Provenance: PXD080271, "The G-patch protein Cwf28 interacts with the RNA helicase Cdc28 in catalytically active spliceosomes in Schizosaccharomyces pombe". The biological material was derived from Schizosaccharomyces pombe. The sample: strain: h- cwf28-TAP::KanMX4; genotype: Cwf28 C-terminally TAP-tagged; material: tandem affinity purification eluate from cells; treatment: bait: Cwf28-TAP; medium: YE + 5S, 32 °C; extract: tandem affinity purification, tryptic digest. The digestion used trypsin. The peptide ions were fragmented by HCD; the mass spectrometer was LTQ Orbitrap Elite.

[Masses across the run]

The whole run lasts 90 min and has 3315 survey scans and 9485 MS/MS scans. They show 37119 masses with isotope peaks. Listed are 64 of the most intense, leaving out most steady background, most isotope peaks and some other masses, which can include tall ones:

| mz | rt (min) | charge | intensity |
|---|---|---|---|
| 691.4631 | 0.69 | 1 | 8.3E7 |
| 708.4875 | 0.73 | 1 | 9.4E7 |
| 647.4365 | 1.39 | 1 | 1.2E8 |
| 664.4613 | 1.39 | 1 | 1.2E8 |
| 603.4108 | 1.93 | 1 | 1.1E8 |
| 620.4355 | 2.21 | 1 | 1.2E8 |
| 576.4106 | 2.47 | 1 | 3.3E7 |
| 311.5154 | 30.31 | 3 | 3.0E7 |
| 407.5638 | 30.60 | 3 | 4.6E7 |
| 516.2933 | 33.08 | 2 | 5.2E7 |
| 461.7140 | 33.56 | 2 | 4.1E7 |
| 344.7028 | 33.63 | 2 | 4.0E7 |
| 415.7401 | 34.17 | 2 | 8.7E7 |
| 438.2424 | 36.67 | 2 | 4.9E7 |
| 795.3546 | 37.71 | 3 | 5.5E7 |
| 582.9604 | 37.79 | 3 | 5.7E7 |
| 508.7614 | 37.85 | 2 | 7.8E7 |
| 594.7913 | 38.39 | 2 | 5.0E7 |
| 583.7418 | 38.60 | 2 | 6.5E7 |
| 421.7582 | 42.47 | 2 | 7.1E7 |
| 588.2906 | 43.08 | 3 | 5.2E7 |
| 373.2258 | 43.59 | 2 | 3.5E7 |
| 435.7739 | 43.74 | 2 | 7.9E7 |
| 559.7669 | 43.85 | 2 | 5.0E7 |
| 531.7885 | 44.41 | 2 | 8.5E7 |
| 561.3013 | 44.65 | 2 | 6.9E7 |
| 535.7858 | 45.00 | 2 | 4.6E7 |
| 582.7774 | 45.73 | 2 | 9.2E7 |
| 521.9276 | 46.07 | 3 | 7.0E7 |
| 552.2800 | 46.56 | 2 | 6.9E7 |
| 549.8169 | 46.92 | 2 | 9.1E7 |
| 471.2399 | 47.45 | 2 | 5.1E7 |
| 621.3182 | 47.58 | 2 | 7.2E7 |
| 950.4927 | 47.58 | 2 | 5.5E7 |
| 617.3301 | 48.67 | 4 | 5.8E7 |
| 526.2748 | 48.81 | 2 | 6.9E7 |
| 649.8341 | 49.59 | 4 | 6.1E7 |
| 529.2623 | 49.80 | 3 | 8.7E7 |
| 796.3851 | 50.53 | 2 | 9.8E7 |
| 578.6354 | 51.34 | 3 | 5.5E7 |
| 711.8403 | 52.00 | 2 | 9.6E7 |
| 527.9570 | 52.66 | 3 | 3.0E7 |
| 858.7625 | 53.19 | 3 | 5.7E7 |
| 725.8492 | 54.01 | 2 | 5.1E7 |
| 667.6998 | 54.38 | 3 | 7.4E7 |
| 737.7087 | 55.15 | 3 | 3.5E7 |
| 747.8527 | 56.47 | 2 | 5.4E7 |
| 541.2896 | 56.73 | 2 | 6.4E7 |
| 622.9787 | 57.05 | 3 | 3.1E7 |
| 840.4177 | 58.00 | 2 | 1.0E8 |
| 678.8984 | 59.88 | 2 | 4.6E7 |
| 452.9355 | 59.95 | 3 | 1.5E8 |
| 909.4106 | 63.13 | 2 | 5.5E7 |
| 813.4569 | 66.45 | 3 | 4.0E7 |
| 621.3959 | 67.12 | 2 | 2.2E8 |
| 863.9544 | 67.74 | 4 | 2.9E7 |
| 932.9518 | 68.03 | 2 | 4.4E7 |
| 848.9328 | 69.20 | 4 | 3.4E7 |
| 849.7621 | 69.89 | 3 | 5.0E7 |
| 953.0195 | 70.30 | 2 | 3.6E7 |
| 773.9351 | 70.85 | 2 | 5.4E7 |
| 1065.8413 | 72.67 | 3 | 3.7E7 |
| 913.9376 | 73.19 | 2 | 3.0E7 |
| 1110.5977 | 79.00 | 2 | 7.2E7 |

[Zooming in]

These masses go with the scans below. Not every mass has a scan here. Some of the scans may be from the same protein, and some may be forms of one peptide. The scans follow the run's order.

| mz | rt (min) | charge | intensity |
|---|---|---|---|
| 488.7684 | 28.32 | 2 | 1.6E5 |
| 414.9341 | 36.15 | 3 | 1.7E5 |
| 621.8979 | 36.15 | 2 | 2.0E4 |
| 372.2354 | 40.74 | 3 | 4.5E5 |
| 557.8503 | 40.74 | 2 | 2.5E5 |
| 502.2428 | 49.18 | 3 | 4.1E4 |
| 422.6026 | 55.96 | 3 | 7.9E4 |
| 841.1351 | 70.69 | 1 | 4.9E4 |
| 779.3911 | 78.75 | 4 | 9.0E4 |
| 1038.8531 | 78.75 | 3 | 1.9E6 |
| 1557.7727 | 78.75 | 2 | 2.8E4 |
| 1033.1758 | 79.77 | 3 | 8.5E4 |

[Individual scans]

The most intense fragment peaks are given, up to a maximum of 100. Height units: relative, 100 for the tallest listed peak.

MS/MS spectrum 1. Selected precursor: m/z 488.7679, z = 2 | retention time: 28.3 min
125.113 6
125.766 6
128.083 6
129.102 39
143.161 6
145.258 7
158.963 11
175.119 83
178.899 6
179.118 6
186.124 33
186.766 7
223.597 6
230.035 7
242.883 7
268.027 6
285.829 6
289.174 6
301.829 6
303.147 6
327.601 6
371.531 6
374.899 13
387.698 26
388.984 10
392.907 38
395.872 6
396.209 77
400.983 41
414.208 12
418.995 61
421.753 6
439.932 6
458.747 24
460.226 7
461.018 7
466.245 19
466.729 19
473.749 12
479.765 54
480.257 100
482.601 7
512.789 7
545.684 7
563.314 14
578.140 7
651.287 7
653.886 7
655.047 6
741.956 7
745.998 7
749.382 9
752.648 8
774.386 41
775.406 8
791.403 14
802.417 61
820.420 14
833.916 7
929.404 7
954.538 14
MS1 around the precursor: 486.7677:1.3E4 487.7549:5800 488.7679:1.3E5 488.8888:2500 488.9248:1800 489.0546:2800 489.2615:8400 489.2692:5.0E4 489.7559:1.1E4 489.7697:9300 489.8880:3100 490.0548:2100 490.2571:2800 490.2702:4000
Fragment ions: none
Candidate: unknown

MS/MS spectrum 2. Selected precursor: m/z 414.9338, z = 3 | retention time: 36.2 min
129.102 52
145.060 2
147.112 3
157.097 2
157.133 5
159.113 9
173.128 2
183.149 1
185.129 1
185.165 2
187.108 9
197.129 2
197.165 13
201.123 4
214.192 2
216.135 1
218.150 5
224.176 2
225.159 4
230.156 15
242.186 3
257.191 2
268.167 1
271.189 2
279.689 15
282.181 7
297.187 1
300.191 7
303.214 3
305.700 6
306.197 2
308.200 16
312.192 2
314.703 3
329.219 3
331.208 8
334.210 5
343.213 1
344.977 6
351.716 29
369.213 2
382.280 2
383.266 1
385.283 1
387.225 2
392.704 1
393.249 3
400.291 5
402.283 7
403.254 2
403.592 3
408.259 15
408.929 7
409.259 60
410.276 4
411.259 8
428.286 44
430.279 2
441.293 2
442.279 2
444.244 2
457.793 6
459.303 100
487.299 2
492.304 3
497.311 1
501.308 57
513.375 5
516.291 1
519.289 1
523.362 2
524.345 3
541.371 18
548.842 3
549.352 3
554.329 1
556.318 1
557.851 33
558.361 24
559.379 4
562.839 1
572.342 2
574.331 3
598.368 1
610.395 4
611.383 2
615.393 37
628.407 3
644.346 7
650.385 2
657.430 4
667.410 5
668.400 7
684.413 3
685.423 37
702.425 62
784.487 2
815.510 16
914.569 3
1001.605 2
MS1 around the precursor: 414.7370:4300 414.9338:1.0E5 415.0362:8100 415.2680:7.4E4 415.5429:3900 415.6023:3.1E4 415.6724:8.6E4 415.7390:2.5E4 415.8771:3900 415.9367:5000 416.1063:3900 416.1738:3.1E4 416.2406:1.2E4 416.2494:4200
Fragment ions: 147.112 = y1 | 303.214 = y2 | 402.283 = y3 | 459.303 = y4 | 230.156 = y4 2+ | 279.689 = y5 2+ | 615.393 = y6 | 308.200 = y6 2+ | 702.425 = y7 | 351.716 = y7 2+ | 815.510 = y8 | 408.259 = y8 2+ | 914.569 = y9 | 457.793 = y9 2+ | 1001.605 = y10 | 501.308 = y10 2+ | 557.851 = y11 2+ | 242.186 = b2 | 329.219 = b3 | 428.286 = b4 | 541.371 = b5 | 271.189 = b5 2+ | 628.407 = b6 | 314.703 = b6 2+ | 685.423 = b7 | 343.213 = b7 2+ | 784.487 = b8 | 548.842 = b11 2+ | 129.102 = y1-H2O | 441.293 = y4-H2O | 442.279 = y4-NH3 | 598.368 = y6-NH3 | 684.413 = y7-H2O | 492.304 = y10-H2O 2+ | 224.176 = b2-H2O | 225.159 = b2-NH3 | 312.192 = b3-NH3 | 410.276 = b4-H2O | 411.259 = b4-NH3 | 523.362 = b5-H2O | 524.345 = b5-NH3 | 610.395 = b6-H2O | 305.700 = b6-H2O 2+ | 667.410 = b7-H2O | 668.400 = b7-NH3 | 334.210 = b7-H2O 2+ | 214.192 = a2 | 400.291 = a4 | 513.375 = a5 | 657.430 = a7 | 408.929 = prec-H2O 3+ | 409.259 = prec-NH3 3+ | 145.060 = int(SG) | 157.097 = int(GV) | 159.113 = int(SV-CO) | 173.128 = int(IS-CO) | 187.108 = int(SV) | 201.123 = int(IS) | 282.181 = int(ISV-H2O) | 300.191 = int(ISV) | 387.225 = int(SVIS)
Candidate: KISVISGVGVRK (prob. 99%)
From: Elongator complex protein 3 (elp3, O14023)

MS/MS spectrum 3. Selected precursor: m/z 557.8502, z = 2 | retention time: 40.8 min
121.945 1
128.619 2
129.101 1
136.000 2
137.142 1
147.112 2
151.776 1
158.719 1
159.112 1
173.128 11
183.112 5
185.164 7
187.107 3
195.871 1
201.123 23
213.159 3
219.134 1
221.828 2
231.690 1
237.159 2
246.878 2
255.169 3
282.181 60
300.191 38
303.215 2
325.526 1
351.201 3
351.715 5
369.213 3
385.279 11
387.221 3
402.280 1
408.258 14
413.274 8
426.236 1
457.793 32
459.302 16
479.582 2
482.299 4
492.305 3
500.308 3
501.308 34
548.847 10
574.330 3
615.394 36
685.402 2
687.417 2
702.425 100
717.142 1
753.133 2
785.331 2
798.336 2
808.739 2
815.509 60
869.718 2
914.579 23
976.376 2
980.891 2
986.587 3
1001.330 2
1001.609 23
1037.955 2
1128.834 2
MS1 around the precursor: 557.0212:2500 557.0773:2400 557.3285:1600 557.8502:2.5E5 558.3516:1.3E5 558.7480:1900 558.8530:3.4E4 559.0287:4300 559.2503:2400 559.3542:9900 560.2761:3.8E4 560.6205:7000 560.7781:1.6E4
Against scan 2, the neutral mass is about 128.09 Da lighter. Shared peaks include that scan's y7, y7 2+, y8, y8 2+, y9, y9 2+, y10 and y10 2+. Moved by the same mass: that scan's b3 to 201.123 (b2 here), b4 to 300.191 (b3 here), b5 to 413.274 (b4 here), b6 to 500.308 (b5 here).
Fragment ions: 147.112 = y1 | 303.215 = y2 | 402.280 = y3 | 459.302 = y4 | 615.394 = y6 | 702.425 = y7 | 351.715 = y7 2+ | 815.509 = y8 | 408.258 = y8 2+ | 914.579 = y9 | 457.793 = y9 2+ | 1001.609 = y10 | 501.308 = y10 2+ | 201.123 = b2 | 300.191 = b3 | 413.274 = b4 | 500.308 = b5 | 129.101 = y1-H2O | 685.402 = y7-NH3 | 492.305 = y10-H2O 2+ | 183.112 = b2-H2O | 282.181 = b3-H2O | 482.299 = b5-H2O | 173.128 = a2 | 385.279 = a4 | 548.847 = prec-H2O 2+ | 159.112 = int(SV-CO) | 185.164 = int(VI-CO) | 187.107 = int(SV) | 213.159 = int(VI) | 387.221 = int(SVIS)
Candidate: ISVISGVGVRK (prob. 99%)
From: Elongator complex protein 3 (elp3, O14023)

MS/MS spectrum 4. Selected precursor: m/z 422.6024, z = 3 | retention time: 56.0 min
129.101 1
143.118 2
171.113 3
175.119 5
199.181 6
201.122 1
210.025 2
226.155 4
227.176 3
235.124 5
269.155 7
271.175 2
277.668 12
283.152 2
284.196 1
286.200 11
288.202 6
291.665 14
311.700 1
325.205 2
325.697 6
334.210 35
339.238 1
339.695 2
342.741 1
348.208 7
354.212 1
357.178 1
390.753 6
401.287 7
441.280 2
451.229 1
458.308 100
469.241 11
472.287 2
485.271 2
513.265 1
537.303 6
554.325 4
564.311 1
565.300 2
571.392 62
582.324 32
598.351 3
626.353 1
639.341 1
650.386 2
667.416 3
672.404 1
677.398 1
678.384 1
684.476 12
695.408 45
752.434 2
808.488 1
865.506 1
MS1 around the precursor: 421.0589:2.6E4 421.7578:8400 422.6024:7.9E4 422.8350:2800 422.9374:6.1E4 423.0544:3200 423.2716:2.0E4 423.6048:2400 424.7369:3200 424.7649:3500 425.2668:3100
Fragment ions: 175.119 = y1 | 288.202 = y2 | 401.287 = y3 | 458.308 = y4 | 571.392 = y5 | 286.200 = y5 2+ | 684.476 = y6 | 342.741 = y6 2+ | 226.155 = b2 | 354.212 = b3 | 469.241 = b4 | 235.124 = b4 2+ | 582.324 = b5 | 291.665 = b5 2+ | 695.408 = b6 | 348.208 = b6 2+ | 808.488 = b7 | 865.506 = b8 | 271.175 = y2-NH3 | 441.280 = y4-NH3 | 451.229 = b4-H2O | 564.311 = b5-H2O | 565.300 = b5-NH3 | 283.152 = b5-NH3 2+ | 677.398 = b6-H2O | 678.384 = b6-NH3 | 339.695 = b6-NH3 2+ | 554.325 = a5 | 667.416 = a6 | 143.118 = int(IG-CO) | 171.113 = int(IG) | 199.181 = int(IL-CO) | 227.176 = int(IL) | 284.196 = int(LIG) | 357.178 = int(QDI) | 485.271 = int(KQDI)
Candidate: PKQDILIGLLR (prob. 99%)
From: Elongator complex protein 3 (elp3, O14023)

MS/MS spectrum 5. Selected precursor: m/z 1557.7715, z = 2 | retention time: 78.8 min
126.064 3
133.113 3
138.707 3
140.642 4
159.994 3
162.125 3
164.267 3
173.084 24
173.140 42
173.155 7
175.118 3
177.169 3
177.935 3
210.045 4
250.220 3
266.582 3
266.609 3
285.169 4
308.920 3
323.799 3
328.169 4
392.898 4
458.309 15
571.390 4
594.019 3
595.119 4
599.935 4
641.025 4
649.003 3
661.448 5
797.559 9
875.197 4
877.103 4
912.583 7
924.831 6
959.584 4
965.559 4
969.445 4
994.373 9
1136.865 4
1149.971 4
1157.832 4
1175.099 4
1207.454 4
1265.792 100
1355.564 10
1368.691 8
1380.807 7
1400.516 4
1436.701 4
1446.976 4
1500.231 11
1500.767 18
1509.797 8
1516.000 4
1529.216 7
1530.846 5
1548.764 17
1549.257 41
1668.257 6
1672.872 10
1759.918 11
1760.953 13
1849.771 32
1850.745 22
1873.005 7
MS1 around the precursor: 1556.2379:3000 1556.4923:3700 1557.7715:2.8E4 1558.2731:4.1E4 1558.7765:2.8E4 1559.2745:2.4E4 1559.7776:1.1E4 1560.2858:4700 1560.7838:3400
Against scan 4, the neutral mass is about 1848.74 Da heavier. The peaks in common include that scan's y1, y4 and y5.
Fragment ions: 175.118 = y1 | 458.309 = y4 | 571.390 = y5 | 797.559 = y7 | 912.583 = y8 | 1265.792 = y11 | 1380.807 = y12 | 1500.231 = y26 2+ | 994.373 = b9 | 1355.564 = b12 | 1849.771 = b16 | 1548.764 = prec-H2O 2+ | 1549.257 = prec-NH3 2+
Candidate: DYTANGGWETFLSYEDPKQDILIGLLR (prob. 90%)
From: Elongator complex protein 3 (elp3, O14023)

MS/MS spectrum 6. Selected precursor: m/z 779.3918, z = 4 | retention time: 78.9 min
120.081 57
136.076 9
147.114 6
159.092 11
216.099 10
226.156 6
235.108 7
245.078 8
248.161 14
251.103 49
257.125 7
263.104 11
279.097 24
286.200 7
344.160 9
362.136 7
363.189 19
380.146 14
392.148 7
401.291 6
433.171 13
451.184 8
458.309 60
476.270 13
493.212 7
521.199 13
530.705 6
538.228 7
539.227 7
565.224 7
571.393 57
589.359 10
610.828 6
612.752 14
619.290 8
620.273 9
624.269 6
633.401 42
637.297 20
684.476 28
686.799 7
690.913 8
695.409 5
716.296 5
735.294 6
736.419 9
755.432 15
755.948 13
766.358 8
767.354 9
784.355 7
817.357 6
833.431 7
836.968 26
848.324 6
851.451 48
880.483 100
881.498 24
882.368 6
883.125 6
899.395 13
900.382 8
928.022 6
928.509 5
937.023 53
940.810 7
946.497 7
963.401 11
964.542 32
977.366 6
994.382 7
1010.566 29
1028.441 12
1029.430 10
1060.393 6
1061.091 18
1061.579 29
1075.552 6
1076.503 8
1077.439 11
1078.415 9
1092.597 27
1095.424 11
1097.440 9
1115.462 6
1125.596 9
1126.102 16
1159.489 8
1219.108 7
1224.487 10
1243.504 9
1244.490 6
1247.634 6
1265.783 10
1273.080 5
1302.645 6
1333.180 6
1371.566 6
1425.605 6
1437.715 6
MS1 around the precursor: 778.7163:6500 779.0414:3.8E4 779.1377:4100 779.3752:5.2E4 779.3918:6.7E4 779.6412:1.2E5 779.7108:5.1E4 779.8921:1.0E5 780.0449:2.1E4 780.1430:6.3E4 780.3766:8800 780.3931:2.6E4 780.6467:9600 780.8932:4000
Same neutral mass as scan 5, at another charge and at about the same time. The peaks in common include that scan's b9, y4, y5 and y11.
Fragment ions: 401.291 = y3 | 458.309 = y4 | 571.393 = y5 | 286.200 = y5 2+ | 684.476 = y6 | 1265.783 = y11 | 633.401 = y11 2+ | 690.913 = y12 2+ | 755.432 = y13 2+ | 836.968 = y14 2+ | 880.483 = y15 2+ | 937.023 = y16 2+ | 1010.566 = y17 2+ | 1061.091 = y18 2+ | 1125.596 = y19 2+ | 279.097 = b2 | 380.146 = b3 | 451.184 = b4 | 565.224 = b5 | 994.382 = b9 | 1095.424 = b10 | 1159.489 = b20 2+ | 928.022 = y16-H2O 2+ | 928.509 = y16-NH3 2+ | 362.136 = b3-H2O | 433.171 = b4-H2O | 848.324 = b8-NH3 | 977.366 = b9-NH3 | 1077.439 = b10-H2O | 1078.415 = b10-NH3 | 1224.487 = b11-H2O | 1425.605 = b13-NH3 | 1029.430 = b18-NH3 2+ | 251.103 = a2 | 226.156 = int(PK) | 245.078 = int(ED) | 695.409 = int(PKQDIL) | 120.081 = immonium F | 136.076 = immonium Y | 159.092 = immonium W | 1126.102 = y19 2+ 13C
Candidate: DYTANGGWETFLSYEDPKQDILIGLLR (prob. 99%)
From: Elongator complex protein 3 (elp3, O14023)
Likely also present: QFDFVFDESQQIDFLLDTK, charge 3, m/z 779.04; its peaks: 147.114 = y1 | 248.161 = y2 | 363.189 = y3 | 476.270 = y4 | 538.228 = b4 | 589.359 = y5 | 637.297 = b5 | 736.419 = y6 | 851.451 = y7 | 899.395 = b7 | 1028.441 = b8 | 1092.597 = y9 | 1115.462 = b9

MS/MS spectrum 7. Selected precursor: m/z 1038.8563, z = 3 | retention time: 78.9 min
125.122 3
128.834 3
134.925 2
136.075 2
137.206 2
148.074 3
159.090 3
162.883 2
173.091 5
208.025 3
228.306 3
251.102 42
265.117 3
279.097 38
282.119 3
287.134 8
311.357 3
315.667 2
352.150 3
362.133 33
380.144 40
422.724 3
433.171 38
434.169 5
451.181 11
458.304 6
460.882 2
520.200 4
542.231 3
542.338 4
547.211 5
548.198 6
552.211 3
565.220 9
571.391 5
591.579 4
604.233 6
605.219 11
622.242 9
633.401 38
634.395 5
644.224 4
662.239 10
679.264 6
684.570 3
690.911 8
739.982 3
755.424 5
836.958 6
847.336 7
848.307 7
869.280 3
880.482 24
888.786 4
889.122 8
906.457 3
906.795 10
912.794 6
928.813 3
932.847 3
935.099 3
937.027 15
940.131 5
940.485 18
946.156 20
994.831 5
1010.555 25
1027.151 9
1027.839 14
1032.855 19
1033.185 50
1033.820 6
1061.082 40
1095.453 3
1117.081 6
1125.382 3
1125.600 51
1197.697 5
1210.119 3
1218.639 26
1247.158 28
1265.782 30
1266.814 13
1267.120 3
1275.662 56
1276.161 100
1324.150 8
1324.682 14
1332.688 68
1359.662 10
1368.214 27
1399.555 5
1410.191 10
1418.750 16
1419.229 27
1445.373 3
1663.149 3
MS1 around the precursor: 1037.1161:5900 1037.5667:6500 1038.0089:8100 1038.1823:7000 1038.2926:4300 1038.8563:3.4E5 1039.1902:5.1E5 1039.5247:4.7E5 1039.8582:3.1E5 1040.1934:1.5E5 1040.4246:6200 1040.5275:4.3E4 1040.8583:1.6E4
Same neutral mass as scan 6, at another charge and at about the same time. The peaks in common include that scan's y12 2+, y13 2+, y14 2+, y15 2+, y16 2+, y17 2+, y18 2+ and y19 2+.
Fragment ions: 458.304 = y4 | 571.391 = y5 | 1265.782 = y11 | 633.401 = y11 2+ | 690.911 = y12 2+ | 755.424 = y13 2+ | 836.958 = y14 2+ | 880.482 = y15 2+ | 937.027 = y16 2+ | 1010.555 = y17 2+ | 1061.082 = y18 2+ | 1125.600 = y19 2+ | 1218.639 = y20 2+ | 1247.158 = y21 2+ | 1275.662 = y22 2+ | 1332.688 = y23 2+ | 1368.214 = y24 2+ | 1418.750 = y25 2+ | 946.156 = y25 3+ | 279.097 = b2 | 380.144 = b3 | 451.181 = b4 | 565.220 = b5 | 622.242 = b6 | 679.264 = b7 | 1095.453 = b10 | 1117.081 = y19-NH3 2+ | 1210.119 = y20-NH3 2+ | 1324.150 = y23-NH3 2+ | 1410.191 = y25-NH3 2+ | 362.133 = b3-H2O | 433.171 = b4-H2O | 547.211 = b5-H2O | 548.198 = b5-NH3 | 604.233 = b6-H2O | 605.219 = b6-NH3 | 662.239 = b7-NH3 | 847.336 = b8-H2O | 848.307 = b8-NH3 | 251.102 = a2 | 352.150 = a3 | 1032.855 = prec-H2O 3+ | 1033.185 = prec-NH3 3+ | 173.091 = int(TA) | 265.117 = int(YT) | 287.134 = int(TAN) | 136.075 = immonium Y | 159.090 = immonium W | 1276.161 = y22 2+ 13C
Candidate: DYTANGGWETFLSYEDPKQDILIGLLR (prob. 99%)
From: Elongator complex protein 3 (elp3, O14023)

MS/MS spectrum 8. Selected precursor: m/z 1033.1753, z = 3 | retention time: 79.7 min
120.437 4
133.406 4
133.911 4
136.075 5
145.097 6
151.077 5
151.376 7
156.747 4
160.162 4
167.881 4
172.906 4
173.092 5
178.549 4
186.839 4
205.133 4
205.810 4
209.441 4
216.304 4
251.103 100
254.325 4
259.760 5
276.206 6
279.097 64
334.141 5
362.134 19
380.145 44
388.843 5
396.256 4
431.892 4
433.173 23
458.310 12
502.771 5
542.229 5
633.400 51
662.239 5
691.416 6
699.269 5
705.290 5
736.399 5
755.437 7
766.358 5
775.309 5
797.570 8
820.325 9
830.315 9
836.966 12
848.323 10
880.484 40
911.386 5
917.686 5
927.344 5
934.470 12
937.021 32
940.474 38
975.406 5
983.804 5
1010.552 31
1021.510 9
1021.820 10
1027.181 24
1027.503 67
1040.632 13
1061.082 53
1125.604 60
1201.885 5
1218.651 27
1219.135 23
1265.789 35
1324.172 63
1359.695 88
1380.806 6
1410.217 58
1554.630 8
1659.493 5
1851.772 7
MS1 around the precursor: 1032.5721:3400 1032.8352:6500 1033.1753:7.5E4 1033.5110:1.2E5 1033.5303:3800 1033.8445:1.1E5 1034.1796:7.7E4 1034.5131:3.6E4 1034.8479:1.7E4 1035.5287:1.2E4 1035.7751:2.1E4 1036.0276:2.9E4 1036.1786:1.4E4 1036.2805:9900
Compared with scan 5, this peptide measures about 17.02 Da lighter. Recurring here: that scan's y4, y7, y11 and y12.
Fragment ions: 458.310 = y4 | 797.570 = y7 | 1040.632 = y9 | 1265.789 = y11 | 633.400 = y11 2+ | 1380.806 = y12 | 755.437 = y13 2+ | 836.966 = y14 2+ | 880.484 = y15 2+ | 937.021 = y16 2+ | 1010.552 = y17 2+ | 1061.082 = y18 2+ | 1125.604 = y19 2+ | 1218.651 = y20 2+ | 1324.172 = y23 2+ | 1359.695 = y24 2+ | 1410.217 = y25 2+ | 940.474 = y25 3+ | 279.097 = b2 | 380.145 = b3 | 662.239 = b7 | 848.323 = b8 | 362.134 = b3-H2O | 433.173 = b4-H2O | 830.315 = b8-H2O | 251.103 = a2 | 820.325 = a8 | 1027.181 = prec-H2O 3+ | 1027.503 = prec-NH3 3+ | 145.097 = int(TA-CO) | 173.092 = int(TA) | 136.075 = immonium Y
Candidate: DYTAN[Ammonia-loss]GGWETFLSYEDPKQDILIGLLR (prob. 70%)
From: Elongator complex protein 3 (elp3, O14023), if the peptide is right

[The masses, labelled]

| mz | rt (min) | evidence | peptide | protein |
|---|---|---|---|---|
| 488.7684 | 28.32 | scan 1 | unknown | - |
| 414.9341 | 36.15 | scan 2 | KISVISGVGVRK | elp3 |
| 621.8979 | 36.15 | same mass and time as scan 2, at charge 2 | KISVISGVGVRK | elp3 |
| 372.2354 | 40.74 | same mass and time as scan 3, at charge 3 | ISVISGVGVRK | elp3 |
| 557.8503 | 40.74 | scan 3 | ISVISGVGVRK | elp3 |
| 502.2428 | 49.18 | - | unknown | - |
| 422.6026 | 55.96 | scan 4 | PKQDILIGLLR | elp3 |
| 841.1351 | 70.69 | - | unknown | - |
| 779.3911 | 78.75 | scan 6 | DYTANGGWETFLSYEDPKQDILIGLLR | elp3 |
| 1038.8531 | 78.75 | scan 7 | DYTANGGWETFLSYEDPKQDILIGLLR | elp3 |
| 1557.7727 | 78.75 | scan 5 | DYTANGGWETFLSYEDPKQDILIGLLR | elp3 |
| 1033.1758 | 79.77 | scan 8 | DYTAN[Ammonia-loss]GGWETFLSYEDPKQDILIGLLR (uncertain) | elp3, if the peptide is right |

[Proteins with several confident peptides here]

- Scans 2, 3, 4, 5, 6 and 7: 4 peptides of Elongator complex protein 3 (elp3, O14023). These scans cover residues 423-449 and 515-526 of its 544 residues. Scan 8 may belong here too.